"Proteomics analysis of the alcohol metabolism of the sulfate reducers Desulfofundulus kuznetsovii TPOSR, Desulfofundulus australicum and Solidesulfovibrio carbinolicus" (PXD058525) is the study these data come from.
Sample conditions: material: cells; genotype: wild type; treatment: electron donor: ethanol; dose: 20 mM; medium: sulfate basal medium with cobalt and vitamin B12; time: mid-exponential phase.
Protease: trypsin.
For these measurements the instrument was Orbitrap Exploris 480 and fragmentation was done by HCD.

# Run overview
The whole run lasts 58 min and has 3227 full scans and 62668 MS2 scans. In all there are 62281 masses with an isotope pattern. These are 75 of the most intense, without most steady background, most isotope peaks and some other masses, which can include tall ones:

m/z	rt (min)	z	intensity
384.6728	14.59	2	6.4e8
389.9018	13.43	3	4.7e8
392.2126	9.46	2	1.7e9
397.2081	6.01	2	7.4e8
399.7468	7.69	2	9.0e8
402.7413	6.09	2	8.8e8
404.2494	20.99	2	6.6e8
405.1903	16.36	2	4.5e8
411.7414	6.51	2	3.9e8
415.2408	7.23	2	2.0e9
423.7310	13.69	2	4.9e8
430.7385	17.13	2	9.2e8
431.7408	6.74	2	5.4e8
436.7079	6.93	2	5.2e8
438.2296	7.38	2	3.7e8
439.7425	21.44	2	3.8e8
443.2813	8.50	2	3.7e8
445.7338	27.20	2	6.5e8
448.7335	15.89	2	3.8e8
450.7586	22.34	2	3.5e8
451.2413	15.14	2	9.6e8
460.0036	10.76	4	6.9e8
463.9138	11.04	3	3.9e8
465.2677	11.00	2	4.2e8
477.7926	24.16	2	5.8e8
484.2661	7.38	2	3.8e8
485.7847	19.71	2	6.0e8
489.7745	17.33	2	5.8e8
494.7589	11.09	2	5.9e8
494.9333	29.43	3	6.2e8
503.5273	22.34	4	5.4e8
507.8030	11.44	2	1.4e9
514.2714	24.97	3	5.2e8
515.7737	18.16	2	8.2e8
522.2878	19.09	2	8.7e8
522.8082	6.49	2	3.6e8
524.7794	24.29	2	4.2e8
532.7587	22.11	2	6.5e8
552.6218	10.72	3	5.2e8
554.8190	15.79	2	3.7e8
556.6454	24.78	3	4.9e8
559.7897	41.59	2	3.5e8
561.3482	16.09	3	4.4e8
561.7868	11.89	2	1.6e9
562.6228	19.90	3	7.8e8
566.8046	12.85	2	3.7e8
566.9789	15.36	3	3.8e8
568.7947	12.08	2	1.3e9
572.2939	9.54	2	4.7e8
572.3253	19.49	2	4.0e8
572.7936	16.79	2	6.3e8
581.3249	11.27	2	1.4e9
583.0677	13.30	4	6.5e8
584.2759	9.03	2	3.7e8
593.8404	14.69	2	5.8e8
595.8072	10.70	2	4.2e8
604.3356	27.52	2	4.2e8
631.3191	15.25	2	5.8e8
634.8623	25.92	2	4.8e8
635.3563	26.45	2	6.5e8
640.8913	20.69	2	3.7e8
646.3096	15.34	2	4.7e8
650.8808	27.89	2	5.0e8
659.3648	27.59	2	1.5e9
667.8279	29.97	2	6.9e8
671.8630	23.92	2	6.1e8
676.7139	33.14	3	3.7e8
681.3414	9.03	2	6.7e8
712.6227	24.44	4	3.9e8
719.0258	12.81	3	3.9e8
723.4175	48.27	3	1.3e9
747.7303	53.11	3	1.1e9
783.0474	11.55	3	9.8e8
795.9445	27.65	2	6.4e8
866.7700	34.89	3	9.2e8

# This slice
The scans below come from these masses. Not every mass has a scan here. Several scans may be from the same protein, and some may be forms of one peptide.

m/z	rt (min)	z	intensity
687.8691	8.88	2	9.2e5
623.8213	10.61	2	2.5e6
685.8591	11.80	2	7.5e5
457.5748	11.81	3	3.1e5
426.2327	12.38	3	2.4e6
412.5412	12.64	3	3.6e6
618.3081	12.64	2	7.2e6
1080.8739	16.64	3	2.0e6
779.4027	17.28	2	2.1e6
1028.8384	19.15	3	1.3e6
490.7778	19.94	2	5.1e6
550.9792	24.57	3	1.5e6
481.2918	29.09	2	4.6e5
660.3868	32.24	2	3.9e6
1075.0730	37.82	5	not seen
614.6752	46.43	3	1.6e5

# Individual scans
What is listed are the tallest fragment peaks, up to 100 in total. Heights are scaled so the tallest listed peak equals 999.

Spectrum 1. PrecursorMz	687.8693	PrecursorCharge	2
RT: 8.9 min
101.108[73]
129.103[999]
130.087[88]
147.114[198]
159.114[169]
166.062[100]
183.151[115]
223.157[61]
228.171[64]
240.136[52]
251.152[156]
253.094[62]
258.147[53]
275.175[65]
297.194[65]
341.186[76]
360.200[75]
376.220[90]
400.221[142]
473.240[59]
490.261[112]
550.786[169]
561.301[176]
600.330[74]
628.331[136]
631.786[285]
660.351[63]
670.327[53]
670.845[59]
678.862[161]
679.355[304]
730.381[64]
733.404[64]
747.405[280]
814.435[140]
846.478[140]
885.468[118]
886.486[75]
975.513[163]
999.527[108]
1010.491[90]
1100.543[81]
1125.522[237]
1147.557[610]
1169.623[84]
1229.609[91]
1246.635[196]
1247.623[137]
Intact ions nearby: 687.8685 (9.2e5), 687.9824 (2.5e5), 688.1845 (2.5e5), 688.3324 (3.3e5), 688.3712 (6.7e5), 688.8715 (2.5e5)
Sequence: KVGDEVSVANTQK
Estimated probability: 99%
Also possible: n/a
From: Tetratricopeptide repeat-containing protein (C3Y92_06690, A0A4P6HP73, Solidesulfovibrio carbinolicus)
Assigned peaks:
mz,ion
101.108,a_1
129.103,y_1-H2O
130.087,y_1-NH3
147.114,y_1
228.171,b_2
258.147,y_2-NH3
275.175,y_2
376.220,y_3
400.221,b_4
473.240,y_4-NH3
490.261,y_4
550.786,b_11^2+
561.301,y_5
628.331,b_6
678.862,p-H2O^2+
679.355,p-NH3^2+
730.381,y_7-NH3
747.405,y_7
814.435,b_8
846.478,y_8
885.468,b_9
975.513,y_9
999.527,b_10
1147.557,y_11
1229.609,y_12-NH3
1246.635,y_12

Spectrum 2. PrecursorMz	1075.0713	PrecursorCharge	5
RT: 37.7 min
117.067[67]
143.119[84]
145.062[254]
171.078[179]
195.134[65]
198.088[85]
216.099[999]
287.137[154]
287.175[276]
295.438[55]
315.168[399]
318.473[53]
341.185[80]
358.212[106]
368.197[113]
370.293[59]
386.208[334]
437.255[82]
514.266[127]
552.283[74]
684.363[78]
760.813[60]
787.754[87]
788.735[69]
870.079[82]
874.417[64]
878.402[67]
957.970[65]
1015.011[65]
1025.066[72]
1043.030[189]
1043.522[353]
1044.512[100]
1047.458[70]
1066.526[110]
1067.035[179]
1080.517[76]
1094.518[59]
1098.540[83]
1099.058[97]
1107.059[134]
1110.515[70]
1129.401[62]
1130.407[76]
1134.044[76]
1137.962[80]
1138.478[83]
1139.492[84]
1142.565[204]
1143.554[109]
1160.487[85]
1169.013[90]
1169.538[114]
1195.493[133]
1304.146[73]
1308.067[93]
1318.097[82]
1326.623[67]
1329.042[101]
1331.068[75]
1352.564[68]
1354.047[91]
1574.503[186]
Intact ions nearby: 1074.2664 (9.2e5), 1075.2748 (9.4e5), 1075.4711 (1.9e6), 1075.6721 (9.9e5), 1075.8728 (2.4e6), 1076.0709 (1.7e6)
Sequence: not identified

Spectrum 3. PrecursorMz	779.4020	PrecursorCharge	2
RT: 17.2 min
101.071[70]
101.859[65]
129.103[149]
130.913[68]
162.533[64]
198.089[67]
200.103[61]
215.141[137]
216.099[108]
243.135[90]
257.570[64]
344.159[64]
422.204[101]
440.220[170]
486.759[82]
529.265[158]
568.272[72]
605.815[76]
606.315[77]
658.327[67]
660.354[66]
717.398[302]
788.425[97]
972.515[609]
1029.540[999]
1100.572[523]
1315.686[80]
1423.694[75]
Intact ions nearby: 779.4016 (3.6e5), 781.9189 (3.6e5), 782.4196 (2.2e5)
Sequence: ELSQAGPSAGAETLAR
Estimated probability: 90%
Also possible: n/a
From: Uncharacterized protein (C3Y92_04460, A0A4P6HQ51, Solidesulfovibrio carbinolicus)
Assigned peaks:
mz,ion
101.071,Q immonium
198.089,SQ-H2O internal
200.103,QA internal
215.141,a_2
216.099,SQ internal
243.135,b_2
344.159,SQAG internal
440.220,b_4-H2O
486.759,y_10^2+
529.265,b_5
568.272,b_6-H2O
605.815,y_13-H2O^2+
606.315,y_13-NH3^2+
658.327,y_14^2+
717.398,y_7
788.425,y_8
972.515,y_10
1029.540,y_11
1100.572,y_12
1315.686,y_14

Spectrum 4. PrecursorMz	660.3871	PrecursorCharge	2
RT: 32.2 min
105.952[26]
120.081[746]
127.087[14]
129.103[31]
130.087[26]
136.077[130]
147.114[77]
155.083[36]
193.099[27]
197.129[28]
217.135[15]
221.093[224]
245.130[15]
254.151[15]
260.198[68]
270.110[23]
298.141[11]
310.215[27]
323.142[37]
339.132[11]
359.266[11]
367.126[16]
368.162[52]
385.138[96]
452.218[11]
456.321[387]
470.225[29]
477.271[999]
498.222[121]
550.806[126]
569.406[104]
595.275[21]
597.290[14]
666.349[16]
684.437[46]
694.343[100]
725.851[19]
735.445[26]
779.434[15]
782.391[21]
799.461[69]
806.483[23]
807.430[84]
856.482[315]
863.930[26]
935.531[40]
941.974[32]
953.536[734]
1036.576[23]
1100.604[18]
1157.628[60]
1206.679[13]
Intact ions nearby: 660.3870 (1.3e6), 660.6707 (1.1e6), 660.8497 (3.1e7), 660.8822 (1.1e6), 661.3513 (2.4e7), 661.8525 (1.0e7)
Sequence: LGLTEAGYAILAK
Estimated probability: 90%
Also possible: n/a
From: MarR family transcriptional regulator (C3Y92_10620, A0A4P6HNM7, Solidesulfovibrio carbinolicus)
Assigned peaks:
mz,ion
129.103,y_1-H2O
130.087,y_1-NH3
136.077,Y immonium
147.114,y_1
735.445,y_7
806.483,y_8
935.531,y_9
1036.576,y_10
1206.679,y_12
Looks chimeric with: YGFPGDDIPVIK, charge 2, m/z 660.85; its peaks: b_2 221.093, y_2 260.198, y_3 359.266, b_3 368.162, y_4 456.321, y_5 569.406, y_6 684.437, y_7 799.461, y_8 856.482, y_9 953.536, y_10 1100.604, y_11 1157.628

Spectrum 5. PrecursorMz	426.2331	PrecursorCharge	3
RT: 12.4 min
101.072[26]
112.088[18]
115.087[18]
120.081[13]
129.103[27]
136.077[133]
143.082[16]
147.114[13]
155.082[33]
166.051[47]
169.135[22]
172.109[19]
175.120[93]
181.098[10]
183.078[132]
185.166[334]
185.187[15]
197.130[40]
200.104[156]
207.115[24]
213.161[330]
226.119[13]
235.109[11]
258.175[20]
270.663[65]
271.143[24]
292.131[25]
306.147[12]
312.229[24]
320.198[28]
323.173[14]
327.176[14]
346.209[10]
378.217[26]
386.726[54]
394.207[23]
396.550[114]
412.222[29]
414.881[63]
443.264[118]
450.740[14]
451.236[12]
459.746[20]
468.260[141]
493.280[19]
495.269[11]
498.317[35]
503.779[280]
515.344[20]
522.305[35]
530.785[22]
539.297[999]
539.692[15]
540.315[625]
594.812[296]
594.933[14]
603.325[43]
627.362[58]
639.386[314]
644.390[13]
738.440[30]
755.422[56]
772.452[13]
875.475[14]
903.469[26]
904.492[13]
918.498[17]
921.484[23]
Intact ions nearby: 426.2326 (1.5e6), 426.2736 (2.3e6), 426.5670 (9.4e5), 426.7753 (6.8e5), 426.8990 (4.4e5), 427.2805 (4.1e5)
Sequence: AQAAYQEALRR
Estimated probability: 99%
Also possible: n/a
From: Uncharacterized protein (C3Y92_04460, A0A4P6HQ51, Solidesulfovibrio carbinolicus)
Assigned peaks:
mz,ion
101.072,Q immonium
112.088,R-NH3 immonium
115.087,AA-CO internal
136.077,Y immonium
143.082,AA internal
172.109,a_2
175.120,y_1
183.078,b_2-NH3
200.104,b_2
207.115,AY-CO internal
235.109,AY internal
258.175,y_4^2+
271.143,b_3
292.131,YQ internal
306.147,AAY internal
378.217,y_6-NH3^2+
386.726,y_6^2+
459.746,y_7-NH3^2+
468.260,y_7^2+
495.269,y_8-NH3^2+
498.317,y_4-NH3
503.779,y_8^2+
515.344,y_4
530.785,y_9-NH3^2+
539.297,y_9^2+
594.812,y_10-NH3^2+
603.325,y_10^2+
627.362,y_5-NH3
644.390,y_5
755.422,y_6-NH3
772.452,y_6
Looks chimeric with: LVVPPQAK, charge 2, m/z 426.27; its peaks: y_1 147.114, b_2 213.161, b_3 312.229, y_3 346.209, y_4 443.264, y_5 540.315, y_6 639.386

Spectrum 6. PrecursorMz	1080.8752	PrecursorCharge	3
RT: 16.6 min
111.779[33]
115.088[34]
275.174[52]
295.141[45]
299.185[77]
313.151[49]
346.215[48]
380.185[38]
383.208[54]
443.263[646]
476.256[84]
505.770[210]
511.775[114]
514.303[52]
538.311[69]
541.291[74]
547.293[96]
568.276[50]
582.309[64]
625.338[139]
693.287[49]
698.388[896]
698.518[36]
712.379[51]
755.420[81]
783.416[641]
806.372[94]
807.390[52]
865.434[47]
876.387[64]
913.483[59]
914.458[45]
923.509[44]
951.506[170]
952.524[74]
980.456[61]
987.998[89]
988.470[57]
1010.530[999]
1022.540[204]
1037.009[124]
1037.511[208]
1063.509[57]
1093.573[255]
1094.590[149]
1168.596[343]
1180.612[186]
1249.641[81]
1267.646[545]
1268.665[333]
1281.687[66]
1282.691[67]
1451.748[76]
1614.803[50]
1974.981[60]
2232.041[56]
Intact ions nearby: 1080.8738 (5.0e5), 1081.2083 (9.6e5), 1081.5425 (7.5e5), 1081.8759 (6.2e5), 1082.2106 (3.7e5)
Sequence: RAAPAASSAPAAASSPSYSGSNLSAPSQPSAPAGAK
Estimated probability: 99%
Also possible: n/a
From: Uncharacterized protein (C3Y92_04460, A0A4P6HQ51, Solidesulfovibrio carbinolicus)
Assigned peaks:
mz,ion
275.174,y_3
295.141,PSQ-H2O internal
299.185,b_3
313.151,PSQ internal
346.215,y_4
383.208,b_9-H2O^2+
443.263,y_5
476.256,b_11^2+
505.770,y_11^2+
511.775,b_12^2+
514.303,y_6
538.311,b_6
541.291,y_12^2+
547.293,b_13^2+
568.276,PSQPSA internal
625.338,b_7
698.388,y_8
712.379,b_8
755.420,a_9
783.416,b_9
913.483,y_10
923.509,a_11
951.506,b_11
980.456,b_22^2+
1010.530,y_11
1022.540,b_12
1037.009,b_23^2+
1037.511,b_23^2+ 13C
1093.573,b_13
1168.596,y_13
1180.612,b_14
1249.641,b_15-H2O
1267.646,b_15
1281.687,y_14
1282.691,y_14 13C
1451.748,b_17
1614.803,b_18

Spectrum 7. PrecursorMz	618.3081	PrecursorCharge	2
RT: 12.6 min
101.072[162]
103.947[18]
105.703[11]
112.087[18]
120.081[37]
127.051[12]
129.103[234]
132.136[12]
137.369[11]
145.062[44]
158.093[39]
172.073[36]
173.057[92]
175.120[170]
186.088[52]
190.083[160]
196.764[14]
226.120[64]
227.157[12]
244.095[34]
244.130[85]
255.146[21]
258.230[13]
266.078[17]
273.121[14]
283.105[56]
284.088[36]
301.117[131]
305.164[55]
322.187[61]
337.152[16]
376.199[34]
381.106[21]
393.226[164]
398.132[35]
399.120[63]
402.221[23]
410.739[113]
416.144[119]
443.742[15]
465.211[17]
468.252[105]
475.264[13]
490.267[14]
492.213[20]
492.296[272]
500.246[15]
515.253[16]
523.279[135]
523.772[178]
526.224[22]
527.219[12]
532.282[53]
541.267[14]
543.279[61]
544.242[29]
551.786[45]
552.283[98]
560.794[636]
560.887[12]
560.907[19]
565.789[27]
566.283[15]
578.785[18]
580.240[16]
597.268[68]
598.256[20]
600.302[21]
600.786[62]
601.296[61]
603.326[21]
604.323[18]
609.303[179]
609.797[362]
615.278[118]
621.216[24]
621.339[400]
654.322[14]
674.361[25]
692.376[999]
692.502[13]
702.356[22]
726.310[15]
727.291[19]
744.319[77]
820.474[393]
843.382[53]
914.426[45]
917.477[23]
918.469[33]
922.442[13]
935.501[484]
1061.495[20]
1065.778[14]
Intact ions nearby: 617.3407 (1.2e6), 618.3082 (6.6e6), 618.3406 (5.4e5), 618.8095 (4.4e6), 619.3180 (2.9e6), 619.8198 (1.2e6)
Sequence: DGQDKAEVAFR
Estimated probability: 99%
Also possible: n/a
From: Uncharacterized protein (C3Y92_04460, A0A4P6HQ51, Solidesulfovibrio carbinolicus)
Assigned peaks:
mz,ion
101.072,Q immonium
112.087,R-NH3 immonium
120.081,F immonium
145.062,a_2
158.093,y_1-NH3
173.057,b_2
175.120,y_1
186.088,GQ internal
244.095,QD internal
244.130,DK internal
273.121,a_3
283.105,b_3-H2O
284.088,b_3-NH3
301.117,b_3
305.164,y_2-NH3
322.187,y_2
376.199,y_3-NH3
393.226,y_3
398.132,b_4-H2O
399.120,b_4-NH3
410.739,y_7^2+
416.144,b_4
468.252,y_8^2+
475.264,y_4-NH3
492.296,y_4
523.279,y_9-H2O^2+
523.772,y_9-NH3^2+
526.224,b_5-H2O
532.282,y_9^2+
544.242,b_5
551.786,y_10-H2O^2+
552.283,y_10-NH3^2+
560.794,y_10^2+
597.268,b_6-H2O
598.256,b_6-NH3
603.326,y_5-H2O
609.303,p-H2O^2+
609.797,p-NH3^2+
615.278,b_6
621.339,y_5
674.361,y_6-H2O
692.376,y_6
726.310,b_7-H2O
727.291,b_7-NH3
744.319,b_7
820.474,y_7
843.382,b_8
914.426,b_9
918.469,y_8-NH3
935.501,y_8
1061.495,b_10

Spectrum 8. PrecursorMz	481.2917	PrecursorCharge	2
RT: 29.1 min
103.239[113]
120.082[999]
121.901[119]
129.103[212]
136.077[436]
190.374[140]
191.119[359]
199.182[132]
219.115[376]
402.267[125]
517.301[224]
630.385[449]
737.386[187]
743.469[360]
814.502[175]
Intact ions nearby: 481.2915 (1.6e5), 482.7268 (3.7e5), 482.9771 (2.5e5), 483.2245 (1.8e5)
Sequence: FALAELGIK
Estimated probability: 90%
Also possible: n/a
From: CRISPR-associated protein Csh1 (SAMN02745219_01441, A0A1M6FEZ0, Desulfofundulus thermosubterraneus)
Assigned peaks:
mz,ion
120.082,F immonium
129.103,y_1-H2O
191.119,a_2
219.115,b_2
630.385,y_6
743.469,y_7
814.502,y_8

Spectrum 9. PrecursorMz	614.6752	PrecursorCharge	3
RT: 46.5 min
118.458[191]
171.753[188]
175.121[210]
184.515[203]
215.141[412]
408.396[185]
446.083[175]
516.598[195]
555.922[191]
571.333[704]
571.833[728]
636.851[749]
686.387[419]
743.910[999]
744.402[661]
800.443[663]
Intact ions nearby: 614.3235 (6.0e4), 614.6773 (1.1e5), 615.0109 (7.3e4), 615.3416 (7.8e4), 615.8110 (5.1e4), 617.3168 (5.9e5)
Sequence: ELLDVMPLIMQDLRR
Estimated probability: 90%
Also possible: n/a
From: MarR family transcriptional regulator (C3Y92_10620, A0A4P6HNM7, Solidesulfovibrio carbinolicus)
Assigned peaks:
mz,ion
175.121,y_1
215.141,a_2
571.333,y_9^2+
571.833,y_9^2+ 13C
636.851,y_10^2+
686.387,y_11^2+
743.910,y_12^2+
800.443,y_13^2+

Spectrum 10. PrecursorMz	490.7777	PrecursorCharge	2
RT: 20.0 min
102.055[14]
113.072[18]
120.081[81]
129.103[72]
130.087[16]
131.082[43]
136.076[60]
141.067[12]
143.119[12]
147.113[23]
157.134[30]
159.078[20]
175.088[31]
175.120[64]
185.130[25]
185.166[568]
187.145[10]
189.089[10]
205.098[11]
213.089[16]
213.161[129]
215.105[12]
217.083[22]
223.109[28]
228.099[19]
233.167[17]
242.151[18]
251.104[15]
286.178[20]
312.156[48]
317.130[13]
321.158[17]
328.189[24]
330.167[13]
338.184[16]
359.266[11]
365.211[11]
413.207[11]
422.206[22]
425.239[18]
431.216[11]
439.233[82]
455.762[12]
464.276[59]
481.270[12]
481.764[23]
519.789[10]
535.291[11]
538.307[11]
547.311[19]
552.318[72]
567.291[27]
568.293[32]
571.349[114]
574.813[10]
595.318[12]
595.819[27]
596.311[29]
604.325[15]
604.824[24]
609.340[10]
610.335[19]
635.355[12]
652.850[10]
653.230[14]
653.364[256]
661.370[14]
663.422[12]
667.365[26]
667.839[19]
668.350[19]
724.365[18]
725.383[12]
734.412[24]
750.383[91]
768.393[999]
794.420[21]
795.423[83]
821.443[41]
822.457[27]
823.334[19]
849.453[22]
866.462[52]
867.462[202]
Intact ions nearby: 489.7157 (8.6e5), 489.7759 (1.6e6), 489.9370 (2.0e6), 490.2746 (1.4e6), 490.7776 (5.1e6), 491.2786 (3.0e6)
Sequence: LVDTLTYR
Estimated probability: 99%
Also possible: n/a
From: MarR family transcriptional regulator (C3Y92_10620, A0A4P6HNM7, Solidesulfovibrio carbinolicus)
Assigned peaks:
mz,ion
136.076,Y immonium
175.120,y_1
185.166,a_2
189.089,DT-CO internal
213.161,b_2
215.105,VD internal
217.083,DT internal
312.156,DTL-H2O internal
321.158,y_2-NH3
328.189,b_3
330.167,DTL internal
338.184,y_2
422.206,y_3-NH3
431.216,DTLT internal
439.233,y_3
535.291,y_4-NH3
552.318,y_4
635.355,y_5-H2O
653.364,y_5
750.383,y_6-H2O
768.393,y_6
849.453,y_7-H2O
867.462,y_7

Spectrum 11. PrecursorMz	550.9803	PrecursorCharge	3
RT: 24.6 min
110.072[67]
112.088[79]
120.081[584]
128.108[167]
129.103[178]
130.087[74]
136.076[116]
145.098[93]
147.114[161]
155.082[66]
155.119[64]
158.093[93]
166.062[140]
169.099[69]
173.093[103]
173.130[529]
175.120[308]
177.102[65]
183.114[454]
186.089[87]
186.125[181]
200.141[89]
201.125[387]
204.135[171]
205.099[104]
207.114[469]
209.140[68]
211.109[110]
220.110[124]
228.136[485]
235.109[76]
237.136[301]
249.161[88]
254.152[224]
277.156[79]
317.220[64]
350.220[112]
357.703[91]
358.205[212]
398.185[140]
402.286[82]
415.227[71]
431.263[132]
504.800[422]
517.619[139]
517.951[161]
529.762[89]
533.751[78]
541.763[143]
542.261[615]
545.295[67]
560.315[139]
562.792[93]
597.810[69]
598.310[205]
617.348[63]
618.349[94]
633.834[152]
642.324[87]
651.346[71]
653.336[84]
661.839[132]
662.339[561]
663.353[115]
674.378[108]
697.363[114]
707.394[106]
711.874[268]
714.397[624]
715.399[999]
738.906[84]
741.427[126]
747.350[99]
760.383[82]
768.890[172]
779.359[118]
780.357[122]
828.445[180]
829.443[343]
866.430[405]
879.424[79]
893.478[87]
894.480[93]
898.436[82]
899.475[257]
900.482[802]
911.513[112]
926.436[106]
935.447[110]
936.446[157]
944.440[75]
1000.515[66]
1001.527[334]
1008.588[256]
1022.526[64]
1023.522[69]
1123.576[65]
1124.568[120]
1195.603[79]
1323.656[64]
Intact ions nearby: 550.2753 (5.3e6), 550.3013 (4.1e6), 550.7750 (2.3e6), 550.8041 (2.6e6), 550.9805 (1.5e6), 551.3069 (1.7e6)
Sequence: not identified

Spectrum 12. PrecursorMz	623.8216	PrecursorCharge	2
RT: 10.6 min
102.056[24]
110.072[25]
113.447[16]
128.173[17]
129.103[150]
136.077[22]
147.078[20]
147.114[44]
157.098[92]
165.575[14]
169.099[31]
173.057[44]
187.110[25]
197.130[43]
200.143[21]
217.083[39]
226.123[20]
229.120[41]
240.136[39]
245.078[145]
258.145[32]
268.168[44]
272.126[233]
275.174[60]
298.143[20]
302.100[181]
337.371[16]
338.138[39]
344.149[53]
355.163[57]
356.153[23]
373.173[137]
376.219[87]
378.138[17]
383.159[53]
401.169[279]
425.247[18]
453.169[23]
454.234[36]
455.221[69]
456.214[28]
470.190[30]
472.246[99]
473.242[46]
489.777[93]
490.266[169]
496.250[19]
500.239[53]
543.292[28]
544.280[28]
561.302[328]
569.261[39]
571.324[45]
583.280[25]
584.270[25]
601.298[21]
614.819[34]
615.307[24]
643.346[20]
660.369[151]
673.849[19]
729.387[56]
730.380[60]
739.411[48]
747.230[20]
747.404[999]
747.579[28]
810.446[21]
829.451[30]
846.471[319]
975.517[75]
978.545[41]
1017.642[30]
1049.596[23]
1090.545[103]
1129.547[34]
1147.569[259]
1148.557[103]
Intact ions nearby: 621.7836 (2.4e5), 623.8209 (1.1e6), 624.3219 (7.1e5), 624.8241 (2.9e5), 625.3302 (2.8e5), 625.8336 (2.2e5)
Compared with scan 1, this peptide measures about 128.10 Da lighter. Shared peaks include scan 1's y_2, y_3, y_4, y_5, y_7, y_8, y_9 and y_11. Moved by the same mass: scan 1's b_4 to 272.126 (b_3 here), b_6 to 500.239 (b_5 here).
Sequence: VGDEVSVANTQK
Estimated probability: 99%
Also possible: n/a
From: Tetratricopeptide repeat-containing protein (C3Y92_06690, A0A4P6HP73, Solidesulfovibrio carbinolicus)
Assigned peaks:
mz,ion
102.056,E immonium
129.103,a_2
147.114,y_1
157.098,b_2
169.099,VS-H2O internal
173.057,GD internal
187.110,VS internal
217.083,DE-CO internal
229.120,EV internal
245.078,DE internal
258.145,y_2-NH3
272.126,b_3
275.174,y_2
302.100,GDE internal
344.149,DEV internal
373.173,a_4
376.219,y_3
383.159,b_4-H2O
401.169,b_4
472.246,a_5
473.242,y_4-NH3
490.266,y_4
500.239,b_5
543.292,y_5-H2O
544.280,y_5-NH3
561.302,y_5
569.261,b_6-H2O
614.819,p-H2O^2+
615.307,p-NH3^2+
643.346,y_6-NH3
660.369,y_6
729.387,y_7-H2O
730.380,y_7-NH3
747.404,y_7
829.451,y_8-NH3
846.471,y_8
975.517,y_9
1090.545,y_10
1129.547,y_11-H2O
1147.569,y_11

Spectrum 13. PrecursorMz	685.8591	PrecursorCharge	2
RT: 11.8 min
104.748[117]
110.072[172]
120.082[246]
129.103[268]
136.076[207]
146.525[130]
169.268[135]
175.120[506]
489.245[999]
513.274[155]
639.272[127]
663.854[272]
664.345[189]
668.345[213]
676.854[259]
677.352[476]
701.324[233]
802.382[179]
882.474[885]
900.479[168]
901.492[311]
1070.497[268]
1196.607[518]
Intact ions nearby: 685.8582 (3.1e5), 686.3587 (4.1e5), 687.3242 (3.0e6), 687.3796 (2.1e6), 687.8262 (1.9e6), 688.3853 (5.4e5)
Sequence: GLIERTPDAQDR
Estimated probability: 90%
Also possible: n/a
From: MarR family transcriptional regulator (C3Y92_10620, A0A4P6HNM7, Solidesulfovibrio carbinolicus)
Assigned peaks:
mz,ion
175.120,y_1
489.245,y_4
676.854,p-H2O^2+
677.352,p-NH3^2+
701.324,y_6
802.382,y_7
882.474,b_8
1070.497,y_9-NH3
1196.607,b_11

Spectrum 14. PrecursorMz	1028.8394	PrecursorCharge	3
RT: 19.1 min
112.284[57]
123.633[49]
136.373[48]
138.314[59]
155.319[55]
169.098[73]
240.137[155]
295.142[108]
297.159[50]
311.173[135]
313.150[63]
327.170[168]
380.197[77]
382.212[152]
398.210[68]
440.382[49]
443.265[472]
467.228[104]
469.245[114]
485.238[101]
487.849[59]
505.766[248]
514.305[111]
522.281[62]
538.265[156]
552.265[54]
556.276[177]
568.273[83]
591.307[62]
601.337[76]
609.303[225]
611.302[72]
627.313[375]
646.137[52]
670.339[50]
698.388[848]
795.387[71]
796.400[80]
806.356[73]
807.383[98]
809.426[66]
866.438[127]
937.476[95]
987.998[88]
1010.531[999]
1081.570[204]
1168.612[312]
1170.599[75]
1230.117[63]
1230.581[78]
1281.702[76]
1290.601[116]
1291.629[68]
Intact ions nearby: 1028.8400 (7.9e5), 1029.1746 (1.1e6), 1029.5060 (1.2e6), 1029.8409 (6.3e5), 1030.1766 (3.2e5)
Compared with scan 6, this peptide measures about 156.11 Da lighter. Recurring here: that scan's y_5, y_6, y_8, y_11, y_11^2+, y_13 and y_14. Moved by the same mass: scan 6's b_6 to 382.212 (b_5 here), b_8 to 556.276 (b_7 here), b_9 to 627.313 (b_8 here), b_12 to 866.438 (b_11 here), b_13 to 937.476 (b_12 here).
Sequence: AAPAASSAPAAASSPSYSGSNLSAPSQPSAPAGAK
Estimated probability: 99%
Also possible: n/a
From: Uncharacterized protein (C3Y92_04460, A0A4P6HQ51, Solidesulfovibrio carbinolicus)
Assigned peaks:
mz,ion
169.098,AP internal
240.137,b_3
297.159,APAG internal
311.173,b_4
327.170,PAAS internal
382.212,b_5
443.265,y_5
469.245,b_6
485.238,PAASSA internal
505.766,y_11^2+
514.305,y_6
538.265,b_7-H2O
556.276,b_7
568.273,PSQPSA internal
601.337,y_7
609.303,b_8-H2O
627.313,b_8
698.388,y_8
809.426,y_9-NH3
866.438,b_11
937.476,b_12
1010.531,y_11
1081.570,y_12
1168.612,y_13
1281.702,y_14

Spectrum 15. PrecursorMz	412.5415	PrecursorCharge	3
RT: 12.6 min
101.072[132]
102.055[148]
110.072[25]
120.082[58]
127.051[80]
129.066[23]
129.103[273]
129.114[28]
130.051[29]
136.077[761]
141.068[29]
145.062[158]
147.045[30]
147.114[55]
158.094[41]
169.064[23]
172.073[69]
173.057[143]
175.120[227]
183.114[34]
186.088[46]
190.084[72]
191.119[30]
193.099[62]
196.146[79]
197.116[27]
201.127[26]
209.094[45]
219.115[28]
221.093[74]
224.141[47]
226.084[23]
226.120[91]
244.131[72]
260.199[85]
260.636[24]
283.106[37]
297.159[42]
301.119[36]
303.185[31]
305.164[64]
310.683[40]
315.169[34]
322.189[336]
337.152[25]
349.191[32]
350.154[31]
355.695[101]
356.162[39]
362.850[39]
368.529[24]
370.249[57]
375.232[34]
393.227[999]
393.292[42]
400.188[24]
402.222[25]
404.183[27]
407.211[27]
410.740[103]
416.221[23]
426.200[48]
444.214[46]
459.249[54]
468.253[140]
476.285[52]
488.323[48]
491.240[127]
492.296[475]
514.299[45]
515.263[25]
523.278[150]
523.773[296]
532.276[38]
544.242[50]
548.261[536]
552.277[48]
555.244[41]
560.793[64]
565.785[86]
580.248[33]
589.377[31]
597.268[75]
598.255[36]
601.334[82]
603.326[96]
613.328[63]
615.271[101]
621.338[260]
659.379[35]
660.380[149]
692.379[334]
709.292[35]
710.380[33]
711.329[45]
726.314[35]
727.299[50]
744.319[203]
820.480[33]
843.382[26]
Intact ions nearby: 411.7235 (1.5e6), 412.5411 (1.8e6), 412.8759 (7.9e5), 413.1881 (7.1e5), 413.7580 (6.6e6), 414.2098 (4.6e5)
The same neutral mass as scan 7, at another charge and at about the same time. Shared peaks include scan 7's y_4, y_5, y_6, y_7, y_7^2+, y_8^2+, y_9^2+ and y_10^2+.
Sequence: DGQDKAEVAFR
Estimated probability: 99%
Also possible: n/a
From: Uncharacterized protein (C3Y92_04460, A0A4P6HQ51, Solidesulfovibrio carbinolicus)
Assigned peaks:
mz,ion
101.072,Q immonium
102.055,E immonium
120.082,F immonium
129.114,R immonium
145.062,a_2
158.094,y_1-NH3
173.057,b_2
175.120,y_1
186.088,GQ internal
191.119,AF-CO internal
197.116,y_3^2+
219.115,AF internal
244.131,DK internal
283.106,b_3-H2O
301.119,b_3
305.164,y_2-NH3
315.169,DKA internal
322.189,y_2
393.227,y_3
402.222,y_7-NH3^2+
410.740,y_7^2+
444.214,DKAE internal
459.249,y_8-H2O^2+
468.253,y_8^2+
492.296,y_4
523.278,y_9-H2O^2+
523.773,y_9-NH3^2+
532.276,y_9^2+
544.242,b_5
552.277,y_10-NH3^2+
560.793,y_10^2+
597.268,b_6-H2O
598.255,b_6-NH3
603.326,y_5-H2O
615.271,b_6
621.338,y_5
692.379,y_6
726.314,b_7-H2O
727.299,b_7-NH3
744.319,b_7
820.480,y_7
843.382,b_8

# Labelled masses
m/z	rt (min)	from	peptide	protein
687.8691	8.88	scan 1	KVGDEVSVANTQK	Tetratricopeptide repeat-containing protein (A0A4P6HP73)
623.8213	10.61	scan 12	VGDEVSVANTQK	Tetratricopeptide repeat-containing protein (A0A4P6HP73)
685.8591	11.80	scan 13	GLIERTPDAQDR	MarR family transcriptional regulator (A0A4P6HNM7)
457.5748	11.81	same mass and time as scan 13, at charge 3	GLIERTPDAQDR	MarR family transcriptional regulator (A0A4P6HNM7)
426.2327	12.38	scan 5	AQAAYQEALRR	Uncharacterized protein (A0A4P6HQ51)
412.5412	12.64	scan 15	DGQDKAEVAFR	Uncharacterized protein (A0A4P6HQ51)
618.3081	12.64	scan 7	DGQDKAEVAFR	Uncharacterized protein (A0A4P6HQ51)
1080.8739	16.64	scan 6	RAAPAASSAPAAASSPSYSGSNLSAPSQPSAPAGAK	Uncharacterized protein (A0A4P6HQ51)
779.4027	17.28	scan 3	ELSQAGPSAGAETLAR	Uncharacterized protein (A0A4P6HQ51)
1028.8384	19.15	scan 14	AAPAASSAPAAASSPSYSGSNLSAPSQPSAPAGAK	Uncharacterized protein (A0A4P6HQ51)
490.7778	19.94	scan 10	LVDTLTYR	MarR family transcriptional regulator (A0A4P6HNM7)
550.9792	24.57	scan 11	no label	-
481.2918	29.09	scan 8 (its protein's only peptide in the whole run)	FALAELGIK	CRISPR-associated protein Csh1 (A0A1M6FEZ0) (rests on one peptide)
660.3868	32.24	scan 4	LGLTEAGYAILAK	MarR family transcriptional regulator (A0A4P6HNM7)
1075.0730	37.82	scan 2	no label	-
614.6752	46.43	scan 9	ELLDVMPLIMQDLRR	MarR family transcriptional regulator (A0A4P6HNM7)

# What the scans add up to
- Scans 1 and 12: 2 peptides of Tetratricopeptide repeat-containing protein (C3Y92_06690, A0A4P6HP73, Solidesulfovibrio carbinolicus). These scans cover residues 170-182 of its 207 residues.
- Scans 3, 5, 6, 7, 14 and 15: 5 peptides of Uncharacterized protein (C3Y92_04460, A0A4P6HQ51, Solidesulfovibrio carbinolicus). These scans cover residues 59-74, 82-92, 155-165 and 187-222 of its 240 residues.
- Scans 4, 9, 10 and 13: 4 peptides of MarR family transcriptional regulator (C3Y92_10620, A0A4P6HNM7, Solidesulfovibrio carbinolicus). These scans cover residues 11-25, 71-90 and 95-107 of its 153 residues.